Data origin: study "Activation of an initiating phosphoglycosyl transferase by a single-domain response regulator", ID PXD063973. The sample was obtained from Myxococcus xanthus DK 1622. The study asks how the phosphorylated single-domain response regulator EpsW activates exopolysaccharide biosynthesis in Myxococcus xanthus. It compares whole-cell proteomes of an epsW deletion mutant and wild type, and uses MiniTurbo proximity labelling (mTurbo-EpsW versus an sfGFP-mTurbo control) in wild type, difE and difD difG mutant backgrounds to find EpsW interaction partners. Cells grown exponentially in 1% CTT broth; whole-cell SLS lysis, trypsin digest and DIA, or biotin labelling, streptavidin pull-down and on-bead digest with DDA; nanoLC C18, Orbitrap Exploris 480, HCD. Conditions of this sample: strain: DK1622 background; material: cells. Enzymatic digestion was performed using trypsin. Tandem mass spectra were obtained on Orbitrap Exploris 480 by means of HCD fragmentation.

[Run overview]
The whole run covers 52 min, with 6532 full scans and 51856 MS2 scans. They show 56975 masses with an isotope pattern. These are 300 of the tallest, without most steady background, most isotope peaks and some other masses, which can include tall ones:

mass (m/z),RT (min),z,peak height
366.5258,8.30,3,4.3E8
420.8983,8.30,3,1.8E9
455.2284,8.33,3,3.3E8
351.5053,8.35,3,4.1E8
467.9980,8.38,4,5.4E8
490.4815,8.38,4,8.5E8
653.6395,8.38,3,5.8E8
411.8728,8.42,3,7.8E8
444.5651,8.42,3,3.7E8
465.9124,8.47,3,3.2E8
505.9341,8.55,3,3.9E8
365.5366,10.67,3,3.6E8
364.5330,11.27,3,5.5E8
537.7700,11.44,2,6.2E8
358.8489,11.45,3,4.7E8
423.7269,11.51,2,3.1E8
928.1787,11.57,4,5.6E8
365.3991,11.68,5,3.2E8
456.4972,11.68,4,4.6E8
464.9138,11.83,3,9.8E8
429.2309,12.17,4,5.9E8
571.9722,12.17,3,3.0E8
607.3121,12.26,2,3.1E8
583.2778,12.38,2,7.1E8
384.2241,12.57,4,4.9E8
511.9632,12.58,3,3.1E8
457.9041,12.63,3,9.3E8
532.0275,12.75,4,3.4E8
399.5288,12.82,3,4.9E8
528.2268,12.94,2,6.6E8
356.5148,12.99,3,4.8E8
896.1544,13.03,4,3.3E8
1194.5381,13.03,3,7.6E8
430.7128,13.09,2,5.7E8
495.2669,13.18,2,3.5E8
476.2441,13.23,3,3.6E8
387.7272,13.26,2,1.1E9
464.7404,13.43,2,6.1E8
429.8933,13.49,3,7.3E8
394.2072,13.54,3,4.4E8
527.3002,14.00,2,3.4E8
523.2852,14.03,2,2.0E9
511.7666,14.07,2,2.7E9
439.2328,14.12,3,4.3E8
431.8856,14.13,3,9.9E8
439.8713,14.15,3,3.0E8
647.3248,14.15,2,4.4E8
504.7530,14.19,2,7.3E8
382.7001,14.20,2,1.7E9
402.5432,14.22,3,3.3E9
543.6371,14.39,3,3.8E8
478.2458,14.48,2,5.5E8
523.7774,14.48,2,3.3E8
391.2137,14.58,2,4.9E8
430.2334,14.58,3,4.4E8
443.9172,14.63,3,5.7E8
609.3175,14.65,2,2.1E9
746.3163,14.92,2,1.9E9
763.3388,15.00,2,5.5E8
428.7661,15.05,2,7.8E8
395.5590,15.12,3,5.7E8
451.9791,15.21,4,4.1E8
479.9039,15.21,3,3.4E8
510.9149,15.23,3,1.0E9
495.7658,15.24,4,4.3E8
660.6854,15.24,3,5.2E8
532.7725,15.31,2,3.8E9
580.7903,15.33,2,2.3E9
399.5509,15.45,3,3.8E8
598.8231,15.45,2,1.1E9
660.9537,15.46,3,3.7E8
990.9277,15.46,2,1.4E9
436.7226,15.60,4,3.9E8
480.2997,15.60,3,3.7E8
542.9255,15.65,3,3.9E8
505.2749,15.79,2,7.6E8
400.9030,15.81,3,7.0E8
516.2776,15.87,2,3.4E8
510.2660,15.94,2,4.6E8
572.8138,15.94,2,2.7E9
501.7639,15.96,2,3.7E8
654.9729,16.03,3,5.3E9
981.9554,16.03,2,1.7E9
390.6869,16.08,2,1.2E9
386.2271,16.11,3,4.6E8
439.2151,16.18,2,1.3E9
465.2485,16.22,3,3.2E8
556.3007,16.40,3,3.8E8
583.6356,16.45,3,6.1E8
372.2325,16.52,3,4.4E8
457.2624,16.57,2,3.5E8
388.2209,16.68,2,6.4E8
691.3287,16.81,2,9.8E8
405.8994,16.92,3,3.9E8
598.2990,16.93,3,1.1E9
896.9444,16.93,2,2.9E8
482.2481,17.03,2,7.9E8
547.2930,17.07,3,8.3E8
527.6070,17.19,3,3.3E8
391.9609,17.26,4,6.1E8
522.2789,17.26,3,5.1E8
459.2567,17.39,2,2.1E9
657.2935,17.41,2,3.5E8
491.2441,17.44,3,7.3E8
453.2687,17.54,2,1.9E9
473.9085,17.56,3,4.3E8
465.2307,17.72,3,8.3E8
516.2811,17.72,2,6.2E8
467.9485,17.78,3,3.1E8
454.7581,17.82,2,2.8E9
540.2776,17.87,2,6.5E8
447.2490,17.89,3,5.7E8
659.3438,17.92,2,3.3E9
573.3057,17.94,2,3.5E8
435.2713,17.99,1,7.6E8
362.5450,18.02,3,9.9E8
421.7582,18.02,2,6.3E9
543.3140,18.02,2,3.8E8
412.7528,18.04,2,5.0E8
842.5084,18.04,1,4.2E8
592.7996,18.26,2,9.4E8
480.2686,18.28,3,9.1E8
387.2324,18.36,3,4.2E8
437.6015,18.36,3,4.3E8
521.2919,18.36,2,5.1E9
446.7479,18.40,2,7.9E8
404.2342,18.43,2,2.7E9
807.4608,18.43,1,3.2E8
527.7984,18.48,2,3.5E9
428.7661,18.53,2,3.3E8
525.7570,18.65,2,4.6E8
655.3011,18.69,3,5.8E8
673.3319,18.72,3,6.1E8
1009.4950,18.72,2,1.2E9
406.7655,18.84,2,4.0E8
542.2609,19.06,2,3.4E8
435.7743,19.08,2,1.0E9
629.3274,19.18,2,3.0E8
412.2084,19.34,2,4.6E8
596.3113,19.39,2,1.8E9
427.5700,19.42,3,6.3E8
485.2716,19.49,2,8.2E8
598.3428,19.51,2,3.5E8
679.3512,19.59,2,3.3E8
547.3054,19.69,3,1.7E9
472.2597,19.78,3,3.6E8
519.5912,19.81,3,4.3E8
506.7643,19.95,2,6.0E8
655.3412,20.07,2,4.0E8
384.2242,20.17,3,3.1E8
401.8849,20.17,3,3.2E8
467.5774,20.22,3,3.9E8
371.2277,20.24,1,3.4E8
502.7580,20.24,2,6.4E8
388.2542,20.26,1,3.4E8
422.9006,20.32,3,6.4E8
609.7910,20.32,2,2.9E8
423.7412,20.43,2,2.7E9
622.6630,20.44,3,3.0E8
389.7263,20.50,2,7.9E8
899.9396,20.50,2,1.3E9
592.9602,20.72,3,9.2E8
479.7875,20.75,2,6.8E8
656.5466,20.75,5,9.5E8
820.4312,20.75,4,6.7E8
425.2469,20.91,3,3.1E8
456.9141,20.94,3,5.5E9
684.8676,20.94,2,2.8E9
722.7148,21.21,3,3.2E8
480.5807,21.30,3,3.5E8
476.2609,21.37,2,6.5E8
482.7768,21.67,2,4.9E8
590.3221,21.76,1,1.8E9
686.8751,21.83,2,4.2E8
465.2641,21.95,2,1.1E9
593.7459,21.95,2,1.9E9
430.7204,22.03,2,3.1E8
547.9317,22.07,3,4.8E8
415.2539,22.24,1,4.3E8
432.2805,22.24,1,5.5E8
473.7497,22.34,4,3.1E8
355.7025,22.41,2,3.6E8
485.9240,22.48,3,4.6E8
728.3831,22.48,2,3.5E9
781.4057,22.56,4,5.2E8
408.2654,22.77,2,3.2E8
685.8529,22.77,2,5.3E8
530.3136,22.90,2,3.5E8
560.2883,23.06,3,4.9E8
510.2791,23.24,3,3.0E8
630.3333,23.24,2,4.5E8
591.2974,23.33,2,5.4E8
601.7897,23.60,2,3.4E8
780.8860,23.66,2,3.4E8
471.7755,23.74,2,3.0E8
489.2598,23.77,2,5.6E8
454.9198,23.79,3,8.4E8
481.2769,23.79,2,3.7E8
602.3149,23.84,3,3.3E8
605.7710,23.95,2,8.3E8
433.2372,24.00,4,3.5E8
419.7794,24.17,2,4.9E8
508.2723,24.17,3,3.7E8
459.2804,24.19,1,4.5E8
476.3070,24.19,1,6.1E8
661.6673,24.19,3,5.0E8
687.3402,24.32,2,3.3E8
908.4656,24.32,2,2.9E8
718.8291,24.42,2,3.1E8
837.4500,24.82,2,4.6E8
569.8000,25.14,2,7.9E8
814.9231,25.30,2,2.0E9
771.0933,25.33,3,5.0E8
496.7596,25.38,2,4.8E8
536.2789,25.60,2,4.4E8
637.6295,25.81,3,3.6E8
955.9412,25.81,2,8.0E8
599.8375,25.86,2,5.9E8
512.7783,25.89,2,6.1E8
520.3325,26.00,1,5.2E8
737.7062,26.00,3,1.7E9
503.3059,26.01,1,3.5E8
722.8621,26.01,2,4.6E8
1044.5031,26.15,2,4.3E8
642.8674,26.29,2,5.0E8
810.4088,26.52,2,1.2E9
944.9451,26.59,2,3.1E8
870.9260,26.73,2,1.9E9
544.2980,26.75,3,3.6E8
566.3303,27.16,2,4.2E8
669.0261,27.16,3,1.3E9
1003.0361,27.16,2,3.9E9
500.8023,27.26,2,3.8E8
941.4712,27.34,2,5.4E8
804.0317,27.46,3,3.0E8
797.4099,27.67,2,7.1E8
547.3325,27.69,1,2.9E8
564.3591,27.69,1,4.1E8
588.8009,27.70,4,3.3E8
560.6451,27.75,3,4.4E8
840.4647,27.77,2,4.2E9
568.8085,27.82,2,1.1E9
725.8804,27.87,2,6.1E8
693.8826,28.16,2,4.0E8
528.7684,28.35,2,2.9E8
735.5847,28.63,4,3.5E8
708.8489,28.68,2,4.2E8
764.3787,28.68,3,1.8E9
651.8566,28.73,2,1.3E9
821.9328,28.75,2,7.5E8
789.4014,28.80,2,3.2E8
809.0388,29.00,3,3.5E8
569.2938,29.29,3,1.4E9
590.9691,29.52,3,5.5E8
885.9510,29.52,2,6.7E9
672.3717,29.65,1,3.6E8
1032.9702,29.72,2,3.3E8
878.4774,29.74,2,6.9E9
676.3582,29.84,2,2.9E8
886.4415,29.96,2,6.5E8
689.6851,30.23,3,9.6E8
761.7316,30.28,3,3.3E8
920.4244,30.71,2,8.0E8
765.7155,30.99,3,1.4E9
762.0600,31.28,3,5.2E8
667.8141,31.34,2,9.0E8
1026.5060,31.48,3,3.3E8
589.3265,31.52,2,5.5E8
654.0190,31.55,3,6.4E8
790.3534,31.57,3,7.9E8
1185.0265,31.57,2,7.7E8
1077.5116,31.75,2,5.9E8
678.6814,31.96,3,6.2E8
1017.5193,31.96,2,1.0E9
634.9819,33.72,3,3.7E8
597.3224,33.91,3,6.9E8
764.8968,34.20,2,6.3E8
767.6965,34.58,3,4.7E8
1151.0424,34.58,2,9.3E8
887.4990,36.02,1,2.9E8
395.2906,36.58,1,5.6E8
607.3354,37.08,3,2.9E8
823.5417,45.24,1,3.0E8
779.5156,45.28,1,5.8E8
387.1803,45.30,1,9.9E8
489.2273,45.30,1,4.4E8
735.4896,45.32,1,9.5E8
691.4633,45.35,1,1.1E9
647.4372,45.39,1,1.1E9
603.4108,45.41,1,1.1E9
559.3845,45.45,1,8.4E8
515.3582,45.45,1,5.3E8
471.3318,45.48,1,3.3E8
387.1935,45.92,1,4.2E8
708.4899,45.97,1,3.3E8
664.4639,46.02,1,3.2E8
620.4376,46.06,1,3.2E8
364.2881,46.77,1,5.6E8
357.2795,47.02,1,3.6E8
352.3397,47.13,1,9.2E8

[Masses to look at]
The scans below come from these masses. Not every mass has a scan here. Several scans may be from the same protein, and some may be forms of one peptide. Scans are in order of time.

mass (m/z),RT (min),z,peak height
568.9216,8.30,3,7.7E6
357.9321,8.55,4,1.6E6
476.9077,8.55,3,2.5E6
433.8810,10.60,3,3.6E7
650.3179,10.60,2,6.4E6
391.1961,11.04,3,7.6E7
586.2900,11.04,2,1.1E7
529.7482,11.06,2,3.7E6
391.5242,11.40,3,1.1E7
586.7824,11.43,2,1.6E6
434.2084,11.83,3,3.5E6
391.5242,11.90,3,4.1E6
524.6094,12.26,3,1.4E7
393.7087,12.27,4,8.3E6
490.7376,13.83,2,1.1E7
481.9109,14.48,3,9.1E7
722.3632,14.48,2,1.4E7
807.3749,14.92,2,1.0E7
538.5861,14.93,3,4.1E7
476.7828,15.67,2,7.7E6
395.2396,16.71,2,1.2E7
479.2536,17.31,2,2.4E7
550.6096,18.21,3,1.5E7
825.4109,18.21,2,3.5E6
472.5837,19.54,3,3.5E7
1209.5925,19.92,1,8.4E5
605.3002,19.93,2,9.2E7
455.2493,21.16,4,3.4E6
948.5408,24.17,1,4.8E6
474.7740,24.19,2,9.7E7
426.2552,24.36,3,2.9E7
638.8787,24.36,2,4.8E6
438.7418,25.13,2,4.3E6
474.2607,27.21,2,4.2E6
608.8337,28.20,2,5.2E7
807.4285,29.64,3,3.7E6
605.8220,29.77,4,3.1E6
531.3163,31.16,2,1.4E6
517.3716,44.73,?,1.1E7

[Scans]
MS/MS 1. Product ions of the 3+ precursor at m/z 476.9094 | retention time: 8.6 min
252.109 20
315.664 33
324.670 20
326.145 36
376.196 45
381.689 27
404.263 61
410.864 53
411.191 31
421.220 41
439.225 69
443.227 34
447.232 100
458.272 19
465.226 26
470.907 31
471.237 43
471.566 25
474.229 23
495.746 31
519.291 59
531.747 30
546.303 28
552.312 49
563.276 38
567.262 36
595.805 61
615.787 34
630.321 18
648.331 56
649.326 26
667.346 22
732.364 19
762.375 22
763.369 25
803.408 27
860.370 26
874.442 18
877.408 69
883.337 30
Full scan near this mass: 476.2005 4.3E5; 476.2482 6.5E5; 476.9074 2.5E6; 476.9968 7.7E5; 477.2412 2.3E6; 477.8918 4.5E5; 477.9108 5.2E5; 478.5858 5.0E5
Peak labels:
* 404.263 = y3 +TRK
* 519.291 = y4 +D
* 648.331 = y5 +E
* 324.670 = y5²⁺
* 762.375 = y6 +N
* 381.689 = y6²⁺
* 877.408 = y7 +N[+0.9840]
* 495.746 = y8²⁺ +I
* 595.805 = y10²⁺ +SL
* 443.227 = y11³⁺ +H
* 326.145 = b3 +THS
* 439.225 = b4 +L
* 552.312 = b5 +I
* 667.346 = b6 +N[+0.9840]
* 630.321 = y5-H2O
* 315.664 = y5-H2O²⁺
* 860.370 = y7-NH3
* 421.220 = b4-H2O
* 649.326 = b6-H2O
* 763.369 = b7-H2O
* 470.907 = parent-H2O³⁺
* 471.237 = parent-NH3³⁺
Plausible peptides:
1. THSLIN[+0.9840]NEDTRK (high)
2. THSLINN[+0.9840]EDTRK (very low)
Positional isomers that this scan does not fully resolve.

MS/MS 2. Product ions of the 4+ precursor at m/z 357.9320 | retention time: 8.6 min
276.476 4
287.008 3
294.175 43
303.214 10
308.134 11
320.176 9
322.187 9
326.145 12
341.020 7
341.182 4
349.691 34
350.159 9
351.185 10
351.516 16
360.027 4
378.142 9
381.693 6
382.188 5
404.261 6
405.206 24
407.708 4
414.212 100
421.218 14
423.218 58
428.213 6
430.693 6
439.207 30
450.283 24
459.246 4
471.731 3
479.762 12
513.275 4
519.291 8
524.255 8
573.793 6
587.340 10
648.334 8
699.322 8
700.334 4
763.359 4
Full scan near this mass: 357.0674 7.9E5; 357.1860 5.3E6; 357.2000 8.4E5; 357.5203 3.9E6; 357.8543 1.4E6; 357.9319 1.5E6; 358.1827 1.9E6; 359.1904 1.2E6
Same neutral mass as scan 1, at another charge and at about the same time. A modification may sit on another residue here, which would move the fragments between the two sites. Recurring here: scan 1's b3, y3, y4 and y5.
Peak labels:
* 303.214 = y2 +RK
* 404.261 = y3 +T
* 519.291 = y4 +D
* 648.334 = y5 +E
* 763.359 = y6 +N[+0.9840]
* 382.188 = y6²⁺
* 439.207 = y7²⁺ +N
* 326.145 = b3 +THS
* 428.213 = b11³⁺
* 430.693 = y7-NH3²⁺
* 308.134 = b3-H2O
* 421.218 = b4-H2O
Plausible peptides:
1. THSLINN[+0.9840]EDTRK (moderate)
2. THSLIN[+0.9840]NEDTRK (very low)
Positional isomers that this scan does not fully resolve.

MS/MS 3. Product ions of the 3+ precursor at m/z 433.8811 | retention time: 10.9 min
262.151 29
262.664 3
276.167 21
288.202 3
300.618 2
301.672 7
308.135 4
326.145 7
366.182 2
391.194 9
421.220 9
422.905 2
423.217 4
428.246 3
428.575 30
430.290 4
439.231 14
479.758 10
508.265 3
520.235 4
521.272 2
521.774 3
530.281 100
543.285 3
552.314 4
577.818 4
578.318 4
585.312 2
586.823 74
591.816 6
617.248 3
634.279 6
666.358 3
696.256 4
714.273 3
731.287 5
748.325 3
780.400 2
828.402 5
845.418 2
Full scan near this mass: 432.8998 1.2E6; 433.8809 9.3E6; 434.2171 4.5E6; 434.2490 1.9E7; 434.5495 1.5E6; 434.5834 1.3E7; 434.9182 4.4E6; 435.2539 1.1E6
Against scan 1, the neutral mass is about 129.08 Da lighter. The peaks in common include scan 1's b3, b4 and b5. Shifted by that mass: that scan's y7 to 748.325 (y6 here).
Peak labels:
* 276.167 = y2 +TR
* 391.194 = y3 +D
* 520.235 = y4 +E
* 634.279 = y5 +N
* 748.325 = y6 +N
* 326.145 = b3 +THS
* 439.231 = b4 +L
* 552.314 = b5 +I
* 666.358 = b6 +N
* 780.400 = b7 +N
* 617.248 = y5-NH3
* 308.135 = b3-H2O
* 421.220 = b4-H2O
Plausible peptides:
1. THSLINNEDTR (very high)

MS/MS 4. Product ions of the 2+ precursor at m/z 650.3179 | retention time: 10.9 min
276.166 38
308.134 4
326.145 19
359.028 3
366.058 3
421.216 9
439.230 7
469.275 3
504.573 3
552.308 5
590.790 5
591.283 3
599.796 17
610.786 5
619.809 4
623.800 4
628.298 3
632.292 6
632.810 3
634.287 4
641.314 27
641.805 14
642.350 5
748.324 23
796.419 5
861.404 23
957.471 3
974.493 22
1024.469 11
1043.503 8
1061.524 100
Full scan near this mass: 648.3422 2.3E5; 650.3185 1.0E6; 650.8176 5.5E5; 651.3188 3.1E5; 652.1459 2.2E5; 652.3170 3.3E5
The same neutral mass as scan 3, at another charge and at about the same time. Recurring here: scan 3's b3, b4, b5, y2, y5 and y6.
Peak labels:
* 276.166 = y2 +TR
* 634.287 = y5 +NED
* 748.324 = y6 +N
* 861.404 = y7 +I
* 974.493 = y8 +L
* 1061.524 = y9 +S
* 599.796 = y10²⁺ +H
* 326.145 = b3 +THS
* 439.230 = b4 +L
* 552.308 = b5 +I
* 1024.469 = b9
* 957.471 = y8-NH3
* 1043.503 = y9-H2O
* 590.790 = y10-H2O²⁺
* 591.283 = y10-NH3²⁺
* 308.134 = b3-H2O
* 421.216 = b4-H2O
* 641.314 = parent-H2O²⁺
* 641.805 = parent-NH3²⁺
Plausible peptides:
1. THSLINNEDTR (very high)

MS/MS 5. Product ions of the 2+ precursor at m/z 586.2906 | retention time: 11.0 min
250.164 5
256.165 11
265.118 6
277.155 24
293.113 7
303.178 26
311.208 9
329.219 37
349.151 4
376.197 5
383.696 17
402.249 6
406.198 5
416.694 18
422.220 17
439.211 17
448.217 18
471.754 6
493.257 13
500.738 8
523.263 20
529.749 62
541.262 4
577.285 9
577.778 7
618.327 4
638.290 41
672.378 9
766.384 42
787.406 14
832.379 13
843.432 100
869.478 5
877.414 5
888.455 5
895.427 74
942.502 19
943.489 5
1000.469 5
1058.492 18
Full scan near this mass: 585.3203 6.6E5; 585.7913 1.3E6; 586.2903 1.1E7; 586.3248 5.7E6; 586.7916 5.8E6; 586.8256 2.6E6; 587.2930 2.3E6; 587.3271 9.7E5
Peak labels:
* 376.197 = y3 +NSR
* 523.263 = y4 +F
* 638.290 = y5 +D
* 766.384 = y6 +K
* 383.696 = y6²⁺
* 895.427 = y7 +E
* 448.217 = y7²⁺
* 1058.492 = y8 +Y
* 529.749 = y8²⁺
* 277.155 = b2 +IY
* 406.198 = b3 +E
* 877.414 = y7-H2O
* 439.211 = y7-H2O²⁺
* 577.285 = parent-H2O²⁺
* 577.778 = parent-NH3²⁺
* 265.118 = internal-YE-CO
* 293.113 = internal-YE
* 349.151 = internal-FNS
Plausible peptides:
1. IYEKDFNSR (very high)
Apparently also in the isolation window: TKVPQSLDQR/2 at m/z 586.33, with y2 303.178, b3 329.219, y7 843.432, b8 869.478, y8 942.502

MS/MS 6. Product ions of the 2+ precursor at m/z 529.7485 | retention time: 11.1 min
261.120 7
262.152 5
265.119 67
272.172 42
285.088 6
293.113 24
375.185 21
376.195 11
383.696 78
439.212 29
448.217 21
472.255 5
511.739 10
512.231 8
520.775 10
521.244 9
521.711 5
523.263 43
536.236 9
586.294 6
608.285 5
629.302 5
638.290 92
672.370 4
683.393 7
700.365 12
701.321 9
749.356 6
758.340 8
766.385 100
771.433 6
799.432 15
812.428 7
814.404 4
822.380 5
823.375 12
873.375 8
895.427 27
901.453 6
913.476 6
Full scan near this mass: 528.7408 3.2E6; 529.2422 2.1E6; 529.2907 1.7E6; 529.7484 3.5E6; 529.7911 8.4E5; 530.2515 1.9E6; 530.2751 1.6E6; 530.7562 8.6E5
Relative to scan 5, the neutral mass is about 113.08 Da lighter. The two peak together, so the shorter may have broken off the longer in the ion source. The peaks in common include that scan's y3, y4, y5, y6, y6²⁺, y7 and y7²⁺. Shifted by that mass: that scan's b3 to 293.113 (b2 here).
Peak labels:
* 262.152 = y2 +SR
* 376.195 = y3 +N
* 523.263 = y4 +F
* 638.290 = y5 +D
* 766.385 = y6 +K
* 383.696 = y6²⁺
* 895.427 = y7 +E
* 448.217 = y7²⁺
* 293.113 = b2 +YE
* 536.236 = b4 +KD
* 749.356 = y6-NH3
* 375.185 = y6-NH3²⁺
* 439.212 = y7-H2O²⁺
* 265.119 = a2
Plausible peptides:
1. YEKDFNSR (very high)

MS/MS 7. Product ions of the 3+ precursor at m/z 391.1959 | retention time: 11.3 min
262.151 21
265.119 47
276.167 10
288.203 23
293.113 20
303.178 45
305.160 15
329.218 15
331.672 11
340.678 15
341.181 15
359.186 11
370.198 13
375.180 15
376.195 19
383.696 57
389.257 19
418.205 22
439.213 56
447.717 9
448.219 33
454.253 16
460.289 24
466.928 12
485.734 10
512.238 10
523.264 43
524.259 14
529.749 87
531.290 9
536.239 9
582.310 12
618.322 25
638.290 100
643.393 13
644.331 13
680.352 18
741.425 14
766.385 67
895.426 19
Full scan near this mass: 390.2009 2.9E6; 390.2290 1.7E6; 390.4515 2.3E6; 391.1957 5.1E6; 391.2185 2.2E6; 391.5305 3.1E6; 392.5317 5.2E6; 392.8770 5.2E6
Same neutral mass as scan 5, in a different charge state and at about the same time. Recurring here: scan 5's y3, y4, y5, y6, y6²⁺, y7, y7²⁺ and y8²⁺.
Peak labels:
* 262.151 = y2 +SR
* 376.195 = y3 +N
* 523.264 = y4 +F
* 638.290 = y5 +D
* 766.385 = y6 +K
* 383.696 = y6²⁺
* 895.426 = y7 +E
* 448.219 = y7²⁺
* 529.749 = y8²⁺ +Y
* 375.180 = y6-NH3²⁺
* 439.213 = y7-H2O²⁺
* 265.119 = internal-YE-CO
* 293.113 = internal-YE
* 536.239 = internal-YEKD
Plausible peptides:
1. IYEKDFNSR (very high)
Apparently also in the isolation window: TKVPQSLDQR/3 at m/z 391.22, with y2 303.178, b3 329.218, y3 418.205, y4 531.290, y5 618.322

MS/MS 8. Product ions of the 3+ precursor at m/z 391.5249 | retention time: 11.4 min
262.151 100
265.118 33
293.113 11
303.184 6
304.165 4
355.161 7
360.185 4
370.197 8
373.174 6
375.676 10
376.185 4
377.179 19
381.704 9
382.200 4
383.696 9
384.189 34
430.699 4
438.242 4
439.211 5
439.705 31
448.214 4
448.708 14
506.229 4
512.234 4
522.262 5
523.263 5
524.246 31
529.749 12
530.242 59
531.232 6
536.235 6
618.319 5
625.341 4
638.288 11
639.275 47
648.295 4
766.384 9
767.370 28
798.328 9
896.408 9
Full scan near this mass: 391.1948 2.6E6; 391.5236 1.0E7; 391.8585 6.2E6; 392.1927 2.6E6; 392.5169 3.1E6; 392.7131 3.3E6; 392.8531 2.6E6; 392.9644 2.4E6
Compared with scan 5, the neutral mass is about 0.99 Da heavier. Moved by the same mass, divided by the ion's charge: that scan's y3 to 377.179, y4 to 524.246, y5 to 639.275, y6 to 767.370, y6²⁺ to 384.189.
Peak labels:
* 262.151 = y2 +SR
* 377.179 = y3 +N[+0.9840]
* 524.246 = y4 +F
* 639.275 = y5 +D
* 767.370 = y6 +K
* 384.189 = y6²⁺
* 896.408 = y7 +E
* 448.708 = y7²⁺
* 530.242 = y8²⁺ +Y
* 375.676 = y6-NH3²⁺
* 439.705 = y7-H2O²⁺
* 265.118 = internal-YE-CO
* 293.113 = internal-YE
* 355.161 = internal-EKD-H2O
* 373.174 = internal-EKD
* 506.229 = internal-KDFN[+0.9840]
* 536.235 = internal-YEKD
Plausible peptides:
1. IYEKDFN[+0.9840]SR (very high)

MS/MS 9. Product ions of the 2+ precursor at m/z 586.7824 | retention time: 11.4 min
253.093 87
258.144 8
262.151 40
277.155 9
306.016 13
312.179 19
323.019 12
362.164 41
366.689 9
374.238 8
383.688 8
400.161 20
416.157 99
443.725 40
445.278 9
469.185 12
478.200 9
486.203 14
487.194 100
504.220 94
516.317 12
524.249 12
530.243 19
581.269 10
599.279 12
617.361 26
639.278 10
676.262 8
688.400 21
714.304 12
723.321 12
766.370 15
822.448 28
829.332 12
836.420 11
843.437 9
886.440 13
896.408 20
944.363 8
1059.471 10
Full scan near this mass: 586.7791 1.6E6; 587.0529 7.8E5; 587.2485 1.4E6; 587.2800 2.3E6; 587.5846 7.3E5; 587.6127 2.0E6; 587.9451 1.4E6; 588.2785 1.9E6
Same neutral mass as scan 8, in a different charge state and at about the same time. Recurring here: that scan's y2, y4, y5, y7 and y8²⁺.
Peak labels:
* 262.151 = y2 +SR
* 524.249 = y4 +FN[+0.9840]
* 639.278 = y5 +D
* 896.408 = y7 +EK
* 1059.471 = y8 +Y
* 530.243 = y8²⁺
* 277.155 = b2 +IY
Plausible peptides:
1. IYEKDFN[+0.9840]SR (moderate)

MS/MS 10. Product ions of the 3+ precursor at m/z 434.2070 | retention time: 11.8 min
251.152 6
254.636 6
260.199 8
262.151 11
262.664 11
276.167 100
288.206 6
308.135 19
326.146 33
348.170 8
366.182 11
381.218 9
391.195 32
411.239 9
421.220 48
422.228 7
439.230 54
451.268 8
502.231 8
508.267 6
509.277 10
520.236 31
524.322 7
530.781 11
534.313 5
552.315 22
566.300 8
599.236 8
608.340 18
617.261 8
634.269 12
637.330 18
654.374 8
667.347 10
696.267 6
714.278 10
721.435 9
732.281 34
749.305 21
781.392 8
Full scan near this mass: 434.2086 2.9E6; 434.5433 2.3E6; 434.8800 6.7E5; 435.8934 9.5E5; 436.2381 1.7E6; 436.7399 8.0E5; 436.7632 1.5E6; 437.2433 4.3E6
Compared with scan 3, this peptide measures about 0.98 Da heavier. Shared peaks include scan 3's b3, b4, b5, y2, y3 and y4. Shifted by that mass: that scan's b6 to 667.347, b7 to 781.392, y6 to 749.305.
Peak labels:
* 276.167 = y2 +TR
* 391.195 = y3 +D
* 520.236 = y4 +E
* 749.305 = y6 +N[+0.9840]N
* 326.146 = b3 +THS
* 439.230 = b4 +L
* 552.315 = b5 +I
* 667.347 = b6 +N[+0.9840]
* 781.392 = b7 +N
* 502.231 = y4-H2O
* 732.281 = y6-NH3
* 308.135 = b3-H2O
* 421.220 = b4-H2O
* 524.322 = a5
* 451.268 = internal-HSLI
Plausible peptides:
1. THSLIN[+0.9840]NEDTR (high)
2. THSLINN[+0.9840]EDTR (very low)
Positional isomers that this scan does not fully resolve.

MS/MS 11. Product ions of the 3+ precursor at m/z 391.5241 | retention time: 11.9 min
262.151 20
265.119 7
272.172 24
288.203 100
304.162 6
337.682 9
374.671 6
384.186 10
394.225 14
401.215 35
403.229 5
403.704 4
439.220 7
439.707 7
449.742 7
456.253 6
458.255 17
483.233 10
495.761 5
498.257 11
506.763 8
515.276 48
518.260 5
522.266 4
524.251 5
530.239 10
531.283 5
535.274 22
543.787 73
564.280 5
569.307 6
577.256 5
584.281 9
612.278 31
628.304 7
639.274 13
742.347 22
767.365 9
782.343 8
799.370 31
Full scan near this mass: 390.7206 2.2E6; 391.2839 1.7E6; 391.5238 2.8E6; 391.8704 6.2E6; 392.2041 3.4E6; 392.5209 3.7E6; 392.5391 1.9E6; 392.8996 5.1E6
Same precursor as scan 8. Recurring here: scan 8's y2, y4, y5, y6, y6²⁺ and y8²⁺.
Peak labels:
* 262.151 = y2 +SR
* 524.251 = y4 +FN[+0.9840]
* 639.274 = y5 +D
* 767.365 = y6 +K
* 384.186 = y6²⁺
* 530.239 = y8²⁺ +YE
* 439.707 = y7-H2O²⁺
Plausible peptides:
1. IYEKDFN[+0.9840]SR (high)

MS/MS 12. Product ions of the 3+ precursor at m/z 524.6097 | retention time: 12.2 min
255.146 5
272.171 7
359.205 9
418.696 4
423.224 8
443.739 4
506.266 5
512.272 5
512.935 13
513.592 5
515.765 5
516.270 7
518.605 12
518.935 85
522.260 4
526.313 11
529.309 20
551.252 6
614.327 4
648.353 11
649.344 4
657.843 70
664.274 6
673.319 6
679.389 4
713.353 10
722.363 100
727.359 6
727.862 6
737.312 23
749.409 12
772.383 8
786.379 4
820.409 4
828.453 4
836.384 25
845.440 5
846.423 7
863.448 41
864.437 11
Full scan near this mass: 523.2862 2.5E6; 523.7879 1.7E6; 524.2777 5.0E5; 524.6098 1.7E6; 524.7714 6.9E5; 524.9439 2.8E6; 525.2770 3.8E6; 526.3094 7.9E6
Peak labels:
* 272.171 = y2 +PR
* 359.205 = y3 +S
* 529.309 = y5 +GI
* 828.453 = y8 +GLE
* 614.327 = y11²⁺ +NRE
* 657.843 = y12²⁺ +S
* 722.363 = y13²⁺ +E
* 522.260 = b9²⁺
* 255.146 = y2-NH3
* 713.353 = y13-H2O²⁺
* 518.605 = parent-H2O³⁺
* 518.935 = parent-NH3³⁺
Plausible peptides:
1. KESNREGLEGISPR (very high)

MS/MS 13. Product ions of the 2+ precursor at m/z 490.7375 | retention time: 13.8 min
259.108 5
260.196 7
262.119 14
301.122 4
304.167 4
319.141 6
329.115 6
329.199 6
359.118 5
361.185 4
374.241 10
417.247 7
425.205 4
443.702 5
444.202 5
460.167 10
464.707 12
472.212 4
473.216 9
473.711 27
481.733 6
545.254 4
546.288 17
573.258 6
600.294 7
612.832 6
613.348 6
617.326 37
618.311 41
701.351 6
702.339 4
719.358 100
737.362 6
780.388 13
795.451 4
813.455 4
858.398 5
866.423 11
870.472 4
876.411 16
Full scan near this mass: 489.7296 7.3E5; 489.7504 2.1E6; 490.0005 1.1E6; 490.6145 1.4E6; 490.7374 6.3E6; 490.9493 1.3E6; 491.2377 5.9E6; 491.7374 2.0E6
Peak labels:
* 260.196 = y2 +IK
* 374.241 = y3 +N
* 618.311 = y5 +ED
* 719.358 = y6 +T
* 866.423 = y7 +F
* 262.119 = b2 +NF
* 600.294 = y5-H2O
* 701.351 = y6-H2O
* 425.205 = y7-NH3²⁺
* 481.733 = parent-H2O²⁺
* 359.118 = internal-EDN
* 460.167 = internal-TEDN
Plausible peptides:
1. NFTEDNIK (very high)

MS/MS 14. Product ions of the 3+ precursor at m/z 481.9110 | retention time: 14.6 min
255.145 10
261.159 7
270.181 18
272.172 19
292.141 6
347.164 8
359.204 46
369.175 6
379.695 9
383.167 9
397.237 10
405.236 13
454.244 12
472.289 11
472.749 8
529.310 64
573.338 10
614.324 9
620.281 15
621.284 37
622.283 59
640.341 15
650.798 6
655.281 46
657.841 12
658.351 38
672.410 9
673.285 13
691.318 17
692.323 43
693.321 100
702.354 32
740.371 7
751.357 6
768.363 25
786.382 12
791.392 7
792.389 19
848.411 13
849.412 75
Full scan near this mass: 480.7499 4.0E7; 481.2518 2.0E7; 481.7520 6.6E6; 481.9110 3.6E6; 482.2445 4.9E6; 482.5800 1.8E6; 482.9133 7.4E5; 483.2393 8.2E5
Compared with scan 12, this peptide measures about 128.10 Da lighter. Shared peaks include that scan's y2, y3, y5, y11²⁺ and y12²⁺.
Peak labels:
* 272.172 = y2 +PR
* 359.204 = y3 +S
* 472.289 = y4 +I
* 529.310 = y5 +G
* 658.351 = y6 +E
* 614.324 = y11²⁺
* 657.841 = y12²⁺ +S
* 673.285 = b6
* 255.145 = y2-NH3
* 640.341 = y6-H2O
* 655.281 = b6-H2O
* 768.363 = b7-H2O
Plausible peptides:
1. ESNREGLEGISPR (very high)
Apparently also in the isolation window: LGVAGEQMR/2 at m/z 480.75, with b3 270.181, y5 620.281, y6 691.318, b8 786.382

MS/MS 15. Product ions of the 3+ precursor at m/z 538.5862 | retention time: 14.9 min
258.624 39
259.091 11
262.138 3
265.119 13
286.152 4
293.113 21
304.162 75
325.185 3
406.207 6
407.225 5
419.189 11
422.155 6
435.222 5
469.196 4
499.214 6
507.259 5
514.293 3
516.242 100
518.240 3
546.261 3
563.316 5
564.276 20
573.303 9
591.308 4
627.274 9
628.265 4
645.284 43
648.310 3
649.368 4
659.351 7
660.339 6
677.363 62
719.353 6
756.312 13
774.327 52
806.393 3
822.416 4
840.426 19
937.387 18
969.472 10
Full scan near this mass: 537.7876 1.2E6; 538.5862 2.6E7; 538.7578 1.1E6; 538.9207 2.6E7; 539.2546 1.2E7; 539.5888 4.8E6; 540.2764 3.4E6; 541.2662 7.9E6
Peak labels:
* 304.162 = y2 +ER
* 419.189 = y3 +D
* 516.242 = y4 +P
* 258.624 = y4²⁺
* 645.284 = y5 +E
* 774.327 = y6 +E
* 937.387 = y7 +Y
* 469.196 = y7²⁺
* 406.207 = b3 +NKY
* 507.259 = b4 +T
* 564.276 = b5 +G
* 677.363 = b6 +L
* 840.426 = b7 +Y
* 969.472 = b8 +E
* 286.152 = y2-H2O
* 499.214 = y4-NH3
* 627.274 = y5-H2O
* 756.312 = y6-H2O
* 659.351 = b6-H2O
* 660.339 = b6-NH3
* 822.416 = b7-H2O
* 649.368 = a6
* 259.091 = internal-EE
* 265.119 = internal-YT
* 293.113 = internal-YE
* 422.155 = internal-YEE
* 435.222 = internal-YTGL
Plausible peptides:
1. NKYTGLYEEPDER (very high)

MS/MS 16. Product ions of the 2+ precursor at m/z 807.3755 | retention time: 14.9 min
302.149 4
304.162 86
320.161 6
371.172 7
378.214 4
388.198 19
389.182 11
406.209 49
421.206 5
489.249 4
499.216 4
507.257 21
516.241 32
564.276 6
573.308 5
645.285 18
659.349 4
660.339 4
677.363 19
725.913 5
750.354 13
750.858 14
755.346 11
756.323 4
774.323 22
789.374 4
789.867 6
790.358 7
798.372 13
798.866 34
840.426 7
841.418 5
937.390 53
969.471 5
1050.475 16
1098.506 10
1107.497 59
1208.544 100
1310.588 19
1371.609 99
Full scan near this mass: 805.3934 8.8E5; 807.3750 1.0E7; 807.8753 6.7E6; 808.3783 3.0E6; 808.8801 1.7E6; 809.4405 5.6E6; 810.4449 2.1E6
Same neutral mass as scan 15, at another charge and at about the same time. Shared peaks include that scan's b6, b7, b8, y2, y4, y5, y6 and y7.
Peak labels:
* 304.162 = y2 +ER
* 516.241 = y4 +PD
* 645.285 = y5 +E
* 774.323 = y6 +E
* 937.390 = y7 +Y
* 1050.475 = y8 +L
* 1107.497 = y9 +G
* 1208.544 = y10 +T
* 1371.609 = y11 +Y
* 750.354 = y12²⁺ +K
* 406.209 = b3 +NKY
* 507.257 = b4 +T
* 564.276 = b5 +G
* 677.363 = b6 +L
* 840.426 = b7 +Y
* 969.471 = b8 +E
* 1098.506 = b9 +E
* 1310.588 = b11 +PD
* 499.216 = y4-NH3
* 756.323 = y6-H2O
* 388.198 = b3-H2O
* 389.182 = b3-NH3
* 489.249 = b4-H2O
* 659.349 = b6-H2O
* 660.339 = b6-NH3
* 378.214 = a3
* 798.372 = parent-H2O²⁺
* 798.866 = parent-NH3²⁺
* 750.858 = y12²⁺ M+1
Plausible peptides:
1. NKYTGLYEEPDER (very high)

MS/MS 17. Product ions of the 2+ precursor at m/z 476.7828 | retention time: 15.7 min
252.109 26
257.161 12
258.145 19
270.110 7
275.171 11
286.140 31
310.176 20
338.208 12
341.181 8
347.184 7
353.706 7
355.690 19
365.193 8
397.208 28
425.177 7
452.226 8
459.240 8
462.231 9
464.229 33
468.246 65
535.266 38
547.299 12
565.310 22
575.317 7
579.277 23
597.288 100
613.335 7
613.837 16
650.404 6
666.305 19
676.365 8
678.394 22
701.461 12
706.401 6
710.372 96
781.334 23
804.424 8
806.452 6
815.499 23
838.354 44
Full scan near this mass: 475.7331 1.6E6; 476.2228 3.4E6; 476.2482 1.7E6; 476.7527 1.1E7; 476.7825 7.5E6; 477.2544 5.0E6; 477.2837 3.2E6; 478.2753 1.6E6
Peak labels:
* 275.171 = y2 +QK
* 701.461 = y6
* 815.499 = y7 +N
* 252.109 = b2 +HN
* 365.193 = b3 +L
* 452.226 = b4 +S
* 565.310 = b5 +L
* 678.394 = b6 +L
* 806.452 = b7 +Q
* 257.161 = y2-H2O
* 258.145 = y2-NH3
* 347.184 = b3-H2O
* 547.299 = b5-H2O
* 650.404 = a6
Plausible peptides:
1. HNLSLLQK (very high)
Apparently also in the isolation window: EIIEASYK/2 at m/z 476.75, with y2 310.176, y3 397.208, y4 468.246, y5 597.288, y6 710.372

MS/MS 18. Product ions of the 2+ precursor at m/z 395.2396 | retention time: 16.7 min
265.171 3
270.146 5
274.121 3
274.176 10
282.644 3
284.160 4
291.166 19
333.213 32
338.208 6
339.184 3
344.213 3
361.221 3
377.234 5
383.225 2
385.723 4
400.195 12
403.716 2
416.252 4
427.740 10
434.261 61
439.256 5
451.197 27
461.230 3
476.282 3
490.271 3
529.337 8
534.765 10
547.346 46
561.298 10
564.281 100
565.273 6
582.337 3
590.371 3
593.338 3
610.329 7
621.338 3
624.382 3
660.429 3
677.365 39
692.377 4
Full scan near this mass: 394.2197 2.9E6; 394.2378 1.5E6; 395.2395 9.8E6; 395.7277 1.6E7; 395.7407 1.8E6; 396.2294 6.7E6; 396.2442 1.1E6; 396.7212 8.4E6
Peak labels:
* 333.213 = y3 +SVK
* 434.261 = y4 +T
* 547.346 = y5 +L
* 274.176 = y5²⁺
* 660.429 = y6 +L
* 416.252 = y4-H2O
* 529.337 = y5-H2O
* 265.171 = y5-H2O²⁺
* 338.208 = b3-H2O
* 439.256 = b4-H2O
Plausible peptides:
1. ELLTSVK (high)

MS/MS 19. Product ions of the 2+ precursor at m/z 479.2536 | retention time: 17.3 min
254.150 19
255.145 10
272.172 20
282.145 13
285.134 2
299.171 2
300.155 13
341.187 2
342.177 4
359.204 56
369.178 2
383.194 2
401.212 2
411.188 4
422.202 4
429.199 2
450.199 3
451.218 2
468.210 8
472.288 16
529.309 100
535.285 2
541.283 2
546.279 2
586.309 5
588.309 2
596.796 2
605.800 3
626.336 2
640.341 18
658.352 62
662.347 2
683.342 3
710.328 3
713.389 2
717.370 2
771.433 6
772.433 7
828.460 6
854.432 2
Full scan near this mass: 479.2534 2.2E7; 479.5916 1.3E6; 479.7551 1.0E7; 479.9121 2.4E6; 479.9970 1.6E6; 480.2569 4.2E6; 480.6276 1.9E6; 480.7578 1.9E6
Against scan 14, the neutral mass is about 486.22 Da lighter. Recurring here: that scan's y2, y3, y4, y5 and y6.
Peak labels:
* 272.172 = y2 +PR
* 359.204 = y3 +S
* 472.288 = y4 +I
* 529.309 = y5 +G
* 658.352 = y6 +E
* 771.433 = y7 +L
* 828.460 = y8 +G
* 300.155 = b3 +EGL
* 429.199 = b4 +E
* 255.145 = y2-NH3
* 342.177 = y3-NH3
* 640.341 = y6-H2O
* 282.145 = b3-H2O
* 411.188 = b4-H2O
* 468.210 = b5-H2O
Plausible peptides:
1. EGLEGISPR (very high)

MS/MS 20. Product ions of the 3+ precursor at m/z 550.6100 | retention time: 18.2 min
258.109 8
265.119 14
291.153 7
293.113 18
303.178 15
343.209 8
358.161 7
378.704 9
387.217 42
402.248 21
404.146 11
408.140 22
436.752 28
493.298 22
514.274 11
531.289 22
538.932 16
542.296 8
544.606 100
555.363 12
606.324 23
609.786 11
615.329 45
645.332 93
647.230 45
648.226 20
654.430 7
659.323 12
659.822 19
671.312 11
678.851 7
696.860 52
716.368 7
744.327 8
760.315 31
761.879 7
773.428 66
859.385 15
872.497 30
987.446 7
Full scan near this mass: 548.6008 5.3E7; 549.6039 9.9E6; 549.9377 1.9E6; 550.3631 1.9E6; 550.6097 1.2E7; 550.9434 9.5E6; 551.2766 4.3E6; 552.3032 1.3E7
Peak labels:
* 303.178 = y2 +QR
* 402.248 = y3 +V
* 531.289 = y4 +E
* 645.332 = y5 +N
* 773.428 = y6 +K
* 387.217 = y6²⁺
* 872.497 = y7 +V
* 436.752 = y7²⁺
* 493.298 = y8²⁺ +I
* 615.329 = y10²⁺ +ED
* 696.860 = y11²⁺ +Y
* 258.109 = b2 +QE
* 378.704 = y6-NH3²⁺
* 542.296 = y9-NH3²⁺
* 606.324 = y10-H2O²⁺
* 404.146 = b3-NH3
* 647.230 = b5-H2O
* 760.315 = b6-H2O
* 859.385 = b7-H2O
* 544.606 = parent-H2O³⁺
* 265.119 = internal-EY-CO
* 293.113 = internal-EY
* 358.161 = internal-EDI
* 408.140 = internal-YED
Plausible peptides:
1. QEYEDIVKNEVQR (very high)

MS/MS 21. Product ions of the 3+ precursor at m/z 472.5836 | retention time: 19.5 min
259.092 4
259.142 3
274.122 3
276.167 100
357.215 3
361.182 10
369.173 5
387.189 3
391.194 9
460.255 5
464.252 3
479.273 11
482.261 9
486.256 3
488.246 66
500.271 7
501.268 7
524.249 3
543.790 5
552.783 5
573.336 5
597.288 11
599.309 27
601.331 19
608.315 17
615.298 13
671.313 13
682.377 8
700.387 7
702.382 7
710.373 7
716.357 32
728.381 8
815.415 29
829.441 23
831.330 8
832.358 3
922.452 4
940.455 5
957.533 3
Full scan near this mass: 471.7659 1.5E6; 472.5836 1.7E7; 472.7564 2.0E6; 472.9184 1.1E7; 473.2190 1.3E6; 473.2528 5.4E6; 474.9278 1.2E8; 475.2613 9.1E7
Peak labels:
* 276.167 = y2 +TR
* 391.194 = y3 +D
* 488.246 = y4 +P
* 601.331 = y5 +I
* 716.357 = y6 +D
* 829.441 = y7 +I
* 957.533 = y8 +K
* 479.273 = y8²⁺
* 543.790 = y9²⁺ +E
* 608.315 = y10²⁺ +E
* 700.387 = b6
* 815.415 = b7 +D
* 259.142 = y2-NH3
* 599.309 = y10-H2O²⁺
* 682.377 = b6-H2O
* 259.092 = internal-EE
* 357.215 = internal-KID
* 387.189 = internal-EEK
* 486.256 = internal-EKID
* 500.271 = internal-IEEK
Plausible peptides:
1. SIEEKIDIPDTR (very high)

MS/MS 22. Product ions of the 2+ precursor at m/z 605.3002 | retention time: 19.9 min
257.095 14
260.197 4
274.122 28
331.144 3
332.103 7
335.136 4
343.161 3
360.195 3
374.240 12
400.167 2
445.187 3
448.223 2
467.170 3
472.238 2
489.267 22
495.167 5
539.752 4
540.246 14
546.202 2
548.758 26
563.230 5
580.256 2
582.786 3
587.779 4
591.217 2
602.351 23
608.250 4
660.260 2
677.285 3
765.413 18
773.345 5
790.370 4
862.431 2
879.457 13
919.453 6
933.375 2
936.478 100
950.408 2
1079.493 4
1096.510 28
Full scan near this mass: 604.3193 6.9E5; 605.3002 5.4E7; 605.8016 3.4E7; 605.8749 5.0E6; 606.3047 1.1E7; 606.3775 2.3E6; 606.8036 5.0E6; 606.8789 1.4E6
Peak labels:
* 260.197 = y2 +IK
* 374.240 = y3 +N
* 489.267 = y4 +D
* 602.351 = y5 +I
* 765.413 = y6 +Y
* 879.457 = y7 +N
* 936.478 = y8 +G
* 1096.510 = y9 +C[+57.0215]
* 548.758 = y9²⁺
* 274.122 = b2 +LC[+57.0215]
* 331.144 = b3 +G
* 445.187 = b4 +N
* 608.250 = b5 +Y
* 950.408 = b8 +IDN
* 472.238 = y4-NH3
* 862.431 = y7-NH3
* 919.453 = y8-NH3
* 539.752 = y9-H2O²⁺
* 540.246 = y9-NH3²⁺
* 933.375 = b8-NH3
* 580.256 = a5
* 332.103 = internal-C[+57.0215]GN
* 335.136 = internal-GNY
* 343.161 = internal-IDN
* 495.167 = internal-C[+57.0215]GNY
Plausible peptides:
1. LC[+57.0215]GNYIDNIK (very high)

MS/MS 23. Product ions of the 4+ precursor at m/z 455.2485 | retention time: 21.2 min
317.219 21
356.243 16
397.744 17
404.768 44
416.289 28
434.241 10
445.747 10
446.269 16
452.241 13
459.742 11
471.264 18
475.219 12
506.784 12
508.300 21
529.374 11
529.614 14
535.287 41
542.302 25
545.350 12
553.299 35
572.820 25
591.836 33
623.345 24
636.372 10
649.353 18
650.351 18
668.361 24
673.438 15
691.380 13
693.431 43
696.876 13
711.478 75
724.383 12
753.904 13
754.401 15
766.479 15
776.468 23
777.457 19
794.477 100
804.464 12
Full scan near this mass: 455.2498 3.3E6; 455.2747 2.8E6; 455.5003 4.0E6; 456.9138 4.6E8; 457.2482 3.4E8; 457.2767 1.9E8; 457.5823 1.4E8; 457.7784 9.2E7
Peak labels:
* 673.438 = y5
* 508.300 = y8²⁺ +DNI
* 572.820 = y9²⁺ +E
* 623.345 = y10²⁺ +T
* 696.876 = y11²⁺ +F
* 753.904 = y12²⁺ +N
* 535.287 = y13³⁺ +P
* 754.401 = y12²⁺ M+1
Plausible peptides:
1. TLPNFTEDNIKELRK (very high)

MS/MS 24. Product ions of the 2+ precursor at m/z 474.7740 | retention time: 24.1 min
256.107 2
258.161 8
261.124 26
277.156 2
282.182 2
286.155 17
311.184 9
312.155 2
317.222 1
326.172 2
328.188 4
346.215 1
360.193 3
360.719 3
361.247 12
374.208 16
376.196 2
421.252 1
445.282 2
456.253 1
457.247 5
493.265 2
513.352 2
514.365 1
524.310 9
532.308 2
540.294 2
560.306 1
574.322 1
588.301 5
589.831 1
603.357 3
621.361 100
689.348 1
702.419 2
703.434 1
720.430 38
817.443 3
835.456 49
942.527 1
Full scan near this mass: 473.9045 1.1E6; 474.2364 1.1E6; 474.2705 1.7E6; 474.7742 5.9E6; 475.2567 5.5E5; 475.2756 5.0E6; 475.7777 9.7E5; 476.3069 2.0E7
Peak labels:
* 361.247 = y3 +ITK
* 524.310 = y4 +Y
* 621.361 = y5 +P
* 311.184 = y5²⁺
* 720.430 = y6 +V
* 360.719 = y6²⁺
* 835.456 = y7 +D
* 328.188 = b3 +IDV
* 588.301 = b5 +PY
* 702.419 = y6-H2O
* 817.443 = y7-H2O
* 560.306 = a5
* 261.124 = internal-PY
* 277.156 = internal-YI
* 312.155 = internal-DVP
* 360.193 = internal-VPY
* 374.208 = internal-PYI
Plausible peptides:
1. IDVPYITK (very high)

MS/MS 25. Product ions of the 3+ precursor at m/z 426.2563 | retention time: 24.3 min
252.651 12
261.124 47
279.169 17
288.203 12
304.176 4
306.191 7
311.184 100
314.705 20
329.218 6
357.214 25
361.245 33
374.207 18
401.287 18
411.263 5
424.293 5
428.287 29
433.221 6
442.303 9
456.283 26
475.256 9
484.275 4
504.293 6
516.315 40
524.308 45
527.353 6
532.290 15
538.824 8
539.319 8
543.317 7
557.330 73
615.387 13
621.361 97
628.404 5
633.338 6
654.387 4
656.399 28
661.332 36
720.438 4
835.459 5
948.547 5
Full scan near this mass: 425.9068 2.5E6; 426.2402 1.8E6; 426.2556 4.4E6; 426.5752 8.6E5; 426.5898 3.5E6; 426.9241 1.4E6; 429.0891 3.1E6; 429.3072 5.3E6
Relative to scan 24, the neutral mass is about 328.21 Da heavier. Recurring here: scan 24's y3, y4, y5, y5²⁺ and y7. Moved by the same mass: scan 24's b3 to 656.399 (b6 here).
Peak labels:
* 361.245 = y3 +ITK
* 524.308 = y4 +Y
* 621.361 = y5 +P
* 311.184 = y5²⁺
* 835.459 = y7 +DV
* 948.547 = y8 +I
* 538.824 = y9²⁺ +K
* 329.218 = b3 +TVK
* 442.303 = b4 +I
* 557.330 = b5 +D
* 279.169 = b5²⁺
* 656.399 = b6 +V
* 424.293 = b4-H2O
* 539.319 = b5-H2O
* 628.404 = a6
* 261.124 = internal-PY
* 357.214 = internal-KID
* 374.207 = internal-PYI
* 456.283 = internal-VKID
* 475.256 = internal-PYIT
Plausible peptides:
1. TVKIDVPYITK (very high)
Apparently also in the isolation window: FREVEVDLLR/3 at m/z 425.91, with y2 288.203, b2 304.176, y3 401.287, b3 433.221, y4 516.315, b4 532.290, y5 615.387, b5 661.332

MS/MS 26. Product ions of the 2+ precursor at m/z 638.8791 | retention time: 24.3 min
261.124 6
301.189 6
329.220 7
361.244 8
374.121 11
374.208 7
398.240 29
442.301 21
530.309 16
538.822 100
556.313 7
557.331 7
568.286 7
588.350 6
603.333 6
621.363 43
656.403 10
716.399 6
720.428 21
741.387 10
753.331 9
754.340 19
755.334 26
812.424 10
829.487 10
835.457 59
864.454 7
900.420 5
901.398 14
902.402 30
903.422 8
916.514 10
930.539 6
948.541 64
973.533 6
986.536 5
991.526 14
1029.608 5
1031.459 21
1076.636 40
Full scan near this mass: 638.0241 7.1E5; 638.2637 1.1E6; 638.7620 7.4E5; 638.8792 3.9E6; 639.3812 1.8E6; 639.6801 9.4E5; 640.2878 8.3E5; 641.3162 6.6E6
Same neutral mass as scan 25, in a different charge state and at about the same time. Shared peaks include scan 25's b4, b5, b6, y3, y5, y7, y8 and y9²⁺.
Peak labels:
* 361.244 = y3 +ITK
* 621.363 = y5 +PY
* 720.428 = y6 +V
* 835.457 = y7 +D
* 948.541 = y8 +I
* 1076.636 = y9 +K
* 538.822 = y9²⁺
* 588.350 = y10²⁺ +V
* 329.220 = b3 +TVK
* 442.301 = b4 +I
* 557.331 = b5 +D
* 656.403 = b6 +V
* 916.514 = b8 +PY
* 1029.608 = b9 +I
* 930.539 = y8-H2O
* 530.309 = y9-NH3²⁺
* 261.124 = internal-PY
* 374.208 = internal-PYI
Plausible peptides:
1. TVKIDVPYITK (very high)
Apparently also in the isolation window: EFTKPIAGFIAGQSAPPGK/3 at m/z 639.35, with y3 301.189, y4 398.240, y6 556.313, b6 716.399, y8 741.387, y9 812.424, b9 991.526

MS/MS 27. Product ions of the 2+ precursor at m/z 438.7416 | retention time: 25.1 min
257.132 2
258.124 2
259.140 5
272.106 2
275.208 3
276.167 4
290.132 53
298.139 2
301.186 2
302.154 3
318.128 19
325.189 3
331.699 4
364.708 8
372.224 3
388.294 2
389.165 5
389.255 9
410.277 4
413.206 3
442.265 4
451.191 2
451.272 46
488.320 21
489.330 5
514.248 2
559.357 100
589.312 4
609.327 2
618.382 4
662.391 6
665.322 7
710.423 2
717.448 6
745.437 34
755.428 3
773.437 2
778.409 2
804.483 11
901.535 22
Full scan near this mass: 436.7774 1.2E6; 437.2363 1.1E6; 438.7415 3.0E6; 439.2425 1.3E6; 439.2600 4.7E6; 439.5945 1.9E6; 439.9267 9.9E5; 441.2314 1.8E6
Peak labels:
* 276.167 = y2 +TR
* 389.255 = y3 +L
* 488.320 = y4 +V
* 559.357 = y5 +A
* 745.437 = y6 +W
* 318.128 = b2 +MW
* 389.165 = b3 +A
* 259.140 = y2-NH3
* 372.224 = y3-NH3
* 364.708 = y6-NH3²⁺
* 290.132 = a2
* 258.124 = internal-WA
Plausible peptides:
1. MWAVLTR (very high)

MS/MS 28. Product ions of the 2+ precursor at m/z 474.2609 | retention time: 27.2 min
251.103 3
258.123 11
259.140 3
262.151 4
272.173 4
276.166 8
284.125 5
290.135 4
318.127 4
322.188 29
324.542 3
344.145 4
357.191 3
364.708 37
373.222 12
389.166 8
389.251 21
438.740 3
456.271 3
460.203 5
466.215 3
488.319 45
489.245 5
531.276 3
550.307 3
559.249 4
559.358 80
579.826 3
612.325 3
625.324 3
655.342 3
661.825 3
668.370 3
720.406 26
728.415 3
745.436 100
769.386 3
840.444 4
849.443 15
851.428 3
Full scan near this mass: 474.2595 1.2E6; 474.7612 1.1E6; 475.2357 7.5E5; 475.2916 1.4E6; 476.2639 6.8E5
Against scan 27, the neutral mass is about 71.04 Da heavier. Shared peaks include scan 27's y2, y3, y4, y5 and y6. Moved by the same mass: scan 27's b2 to 389.166 (b3 here), b3 to 460.203 (b4 here).
Peak labels:
* 276.166 = y2 +TR
* 389.251 = y3 +L
* 488.319 = y4 +V
* 559.358 = y5 +A
* 745.436 = y6 +W
* 373.222 = y6²⁺
* 438.740 = y7²⁺ +M
* 389.166 = b3 +AMW
* 460.203 = b4 +A
* 259.140 = y2-NH3
* 728.415 = y6-NH3
* 364.708 = y6-NH3²⁺
* 258.123 = internal-WA
* 290.135 = internal-MW-CO
* 318.127 = internal-MW
* 357.191 = internal-WAV
Plausible peptides:
1. AMWAVLTR (very high)

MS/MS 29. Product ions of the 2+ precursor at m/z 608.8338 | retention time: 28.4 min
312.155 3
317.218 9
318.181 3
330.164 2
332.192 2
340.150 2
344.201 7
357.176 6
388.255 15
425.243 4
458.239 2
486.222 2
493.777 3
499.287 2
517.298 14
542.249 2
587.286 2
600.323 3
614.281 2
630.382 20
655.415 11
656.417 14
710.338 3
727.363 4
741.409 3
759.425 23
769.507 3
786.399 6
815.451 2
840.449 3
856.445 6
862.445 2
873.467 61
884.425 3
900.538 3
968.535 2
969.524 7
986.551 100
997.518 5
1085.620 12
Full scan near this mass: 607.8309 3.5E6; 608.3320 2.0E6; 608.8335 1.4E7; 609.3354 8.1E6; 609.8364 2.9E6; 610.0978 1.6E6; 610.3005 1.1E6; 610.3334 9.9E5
Peak labels:
* 317.218 = y3 +GLK
* 388.255 = y4 +A
* 517.298 = y5 +E
* 630.382 = y6 +L
* 759.425 = y7 +E
* 873.467 = y8 +N
* 986.551 = y9 +L
* 493.777 = y9²⁺
* 1085.620 = y10 +V
* 344.201 = b3 +MVL
* 458.239 = b4 +N
* 587.286 = b5 +E
* 499.287 = y5-H2O
* 741.409 = y7-H2O
* 856.445 = y8-NH3
* 968.535 = y9-H2O
* 969.524 = y9-NH3
* 600.323 = parent-NH3²⁺
* 357.176 = internal-LNE
* 486.222 = internal-NELE
Plausible peptides:
1. MVLNELEAGLK (very high)

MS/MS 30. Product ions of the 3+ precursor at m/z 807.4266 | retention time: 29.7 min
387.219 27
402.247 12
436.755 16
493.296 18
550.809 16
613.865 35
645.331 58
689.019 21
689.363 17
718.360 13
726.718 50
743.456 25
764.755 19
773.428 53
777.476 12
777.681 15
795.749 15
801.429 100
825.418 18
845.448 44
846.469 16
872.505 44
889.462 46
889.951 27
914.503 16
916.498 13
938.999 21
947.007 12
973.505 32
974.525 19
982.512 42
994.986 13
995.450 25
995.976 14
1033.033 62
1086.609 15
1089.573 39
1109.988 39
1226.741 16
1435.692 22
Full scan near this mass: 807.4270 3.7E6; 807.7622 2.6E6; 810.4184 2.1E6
Relative to scan 20, this peptide measures about 770.45 Da heavier. The peaks in common include scan 20's y3, y5, y6, y6²⁺, y7, y7²⁺ and y8²⁺.
Peak labels:
* 402.247 = y3 +VQR
* 645.331 = y5 +NE
* 773.428 = y6 +K
* 387.219 = y6²⁺
* 872.505 = y7 +V
* 436.755 = y7²⁺
* 493.296 = y8²⁺ +I
* 550.809 = y9²⁺ +D
* 825.418 = y13²⁺
* 889.462 = y14²⁺ +K
* 938.999 = y15²⁺ +V
* 982.512 = y16²⁺ +S
* 1033.033 = y17²⁺ +T
* 1089.573 = y18²⁺ +L
* 726.718 = y18³⁺
* 1435.692 = b12
* 718.360 = b12²⁺
* 973.505 = y16-H2O²⁺
* 801.429 = parent-H2O³⁺
Plausible peptides:
1. ELLTSVKQEYEDIVKNEVQR (very high)

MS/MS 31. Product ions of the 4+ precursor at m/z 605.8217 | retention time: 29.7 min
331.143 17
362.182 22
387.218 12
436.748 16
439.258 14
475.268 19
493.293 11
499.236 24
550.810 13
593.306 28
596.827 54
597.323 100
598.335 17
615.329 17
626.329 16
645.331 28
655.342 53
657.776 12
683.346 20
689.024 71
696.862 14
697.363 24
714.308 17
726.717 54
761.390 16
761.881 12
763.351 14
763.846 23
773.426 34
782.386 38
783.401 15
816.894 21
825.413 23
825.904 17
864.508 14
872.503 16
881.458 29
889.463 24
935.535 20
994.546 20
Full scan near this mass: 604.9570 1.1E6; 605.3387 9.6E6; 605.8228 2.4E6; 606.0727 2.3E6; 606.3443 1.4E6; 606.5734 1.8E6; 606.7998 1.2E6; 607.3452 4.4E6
The same neutral mass as scan 30, at another charge and at about the same time. Shared peaks include that scan's y6²⁺, y7, y7²⁺, y8²⁺, y9²⁺, y13²⁺, y14²⁺ and y18³⁺.
Peak labels:
* 645.331 = y5
* 773.426 = y6 +K
* 387.218 = y6²⁺
* 872.503 = y7 +V
* 436.748 = y7²⁺
* 493.293 = y8²⁺ +I
* 550.810 = y9²⁺ +D
* 615.329 = y10²⁺ +E
* 696.862 = y11²⁺ +Y
* 761.390 = y12²⁺ +E
* 825.413 = y13²⁺ +Q
* 889.463 = y14²⁺ +K
* 593.306 = y14³⁺
* 626.329 = y15³⁺ +V
* 655.342 = y16³⁺ +S
* 689.024 = y17³⁺ +T
* 726.717 = y18³⁺ +L
* 816.894 = y13-NH3²⁺
* 439.258 = b4-H2O
* 697.363 = y11²⁺ M+1
Plausible peptides:
1. ELLTSVKQEYEDIVKNEVQR (very high)

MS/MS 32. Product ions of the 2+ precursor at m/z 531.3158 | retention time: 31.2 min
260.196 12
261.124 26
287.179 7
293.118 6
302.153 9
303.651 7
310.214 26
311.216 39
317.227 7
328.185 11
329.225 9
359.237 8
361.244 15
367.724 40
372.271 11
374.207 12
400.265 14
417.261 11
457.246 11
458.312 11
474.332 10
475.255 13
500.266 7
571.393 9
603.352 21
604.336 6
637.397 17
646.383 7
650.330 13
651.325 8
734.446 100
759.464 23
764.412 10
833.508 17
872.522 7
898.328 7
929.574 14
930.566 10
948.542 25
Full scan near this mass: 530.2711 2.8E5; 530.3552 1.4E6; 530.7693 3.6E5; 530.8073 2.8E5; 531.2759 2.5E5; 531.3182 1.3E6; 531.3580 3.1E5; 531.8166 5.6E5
Relative to scan 24, the neutral mass is about 113.08 Da heavier. Shared peaks include scan 24's b3. Moved by the same mass, divided by the ion's charge: scan 24's y3 to 474.332 (y4 here), y4 to 637.397 (y5 here), y5 to 734.446 (y6 here), y5²⁺ to 367.724 (y6²⁺ here), y6 to 833.508 (y7 here).
Peak labels:
* 260.196 = y2 +KL
* 361.244 = y3 +T
* 474.332 = y4 +I
* 637.397 = y5 +Y
* 734.446 = y6 +P
* 367.724 = y6²⁺
* 833.508 = y7 +V
* 417.261 = y7²⁺
* 948.542 = y8 +D
* 328.185 = b3 +IDV
* 457.246 = b8-NH3²⁺
* 261.124 = internal-PY
* 374.207 = internal-PYI
* 475.255 = internal-PYIT
* 603.352 = internal-PYITK
Plausible peptides:
1. IDVPYITKL (very high)

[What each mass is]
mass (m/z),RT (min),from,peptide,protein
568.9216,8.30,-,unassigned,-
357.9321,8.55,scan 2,THSLINN[+0.9840]EDTRK (site uncertain),prkA
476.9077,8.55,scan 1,THSLIN[+0.9840]NEDTRK (site uncertain),prkA
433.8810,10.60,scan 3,THSLINNEDTR,prkA
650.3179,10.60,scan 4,THSLINNEDTR,prkA
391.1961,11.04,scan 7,IYEKDFNSR,prkA
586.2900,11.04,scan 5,IYEKDFNSR,prkA
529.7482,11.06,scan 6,YEKDFNSR,prkA
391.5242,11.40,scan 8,IYEKDFN[+0.9840]SR,prkA
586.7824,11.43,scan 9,IYEKDFN[+0.9840]SR (uncertain),"prkA, if the peptide is right"
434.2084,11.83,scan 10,THSLIN[+0.9840]NEDTR (site uncertain),prkA
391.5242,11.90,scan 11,IYEKDFN[+0.9840]SR,prkA
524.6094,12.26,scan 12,KESNREGLEGISPR,prkA
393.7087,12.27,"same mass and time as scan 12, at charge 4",KESNREGLEGISPR,prkA
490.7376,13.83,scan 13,NFTEDNIK,prkA
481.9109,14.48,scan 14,ESNREGLEGISPR,prkA
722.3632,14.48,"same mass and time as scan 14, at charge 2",ESNREGLEGISPR,prkA
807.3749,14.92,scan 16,NKYTGLYEEPDER,prkA
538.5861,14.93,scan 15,NKYTGLYEEPDER,prkA
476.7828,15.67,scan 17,HNLSLLQK,prkA
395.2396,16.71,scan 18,ELLTSVK,prkA
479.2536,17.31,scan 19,EGLEGISPR,prkA
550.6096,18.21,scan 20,QEYEDIVKNEVQR,prkA
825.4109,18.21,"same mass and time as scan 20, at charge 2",QEYEDIVKNEVQR,prkA
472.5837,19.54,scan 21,SIEEKIDIPDTR,prkA
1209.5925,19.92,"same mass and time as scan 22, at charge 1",LC[+57.0215]GNYIDNIK,prkA
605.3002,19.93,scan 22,LC[+57.0215]GNYIDNIK,prkA
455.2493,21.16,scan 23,TLPNFTEDNIKELRK,prkA
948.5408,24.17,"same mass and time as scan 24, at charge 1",IDVPYITK,prkA
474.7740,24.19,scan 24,IDVPYITK,prkA
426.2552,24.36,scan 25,TVKIDVPYITK,prkA
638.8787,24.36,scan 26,TVKIDVPYITK,prkA
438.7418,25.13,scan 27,MWAVLTR,prkA
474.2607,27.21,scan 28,AMWAVLTR,prkA
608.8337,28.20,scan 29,MVLNELEAGLK,prkA
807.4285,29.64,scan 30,ELLTSVKQEYEDIVKNEVQR,prkA
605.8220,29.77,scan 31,ELLTSVKQEYEDIVKNEVQR,prkA
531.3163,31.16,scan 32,IDVPYITKL,prkA
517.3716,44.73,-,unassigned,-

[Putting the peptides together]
- Scans 1, 2, 3, 4, 5, 6, 7, 8, 10, 11, 12, 13, 14, 15, 16, 17, 18, 19, 20, 21, 22, 23, 24, 25, 26, 27, 28, 29, 30, 31 and 32: 22 peptides of PrkA protein (prkA, Q1D060). These scans cover residues 364-375, 381-389, 405-412, 419-426, 434-461, 484-506, 510-529, 541-550, 560-572 and 576-587 of its 687 residues. Scan 9 may belong here too.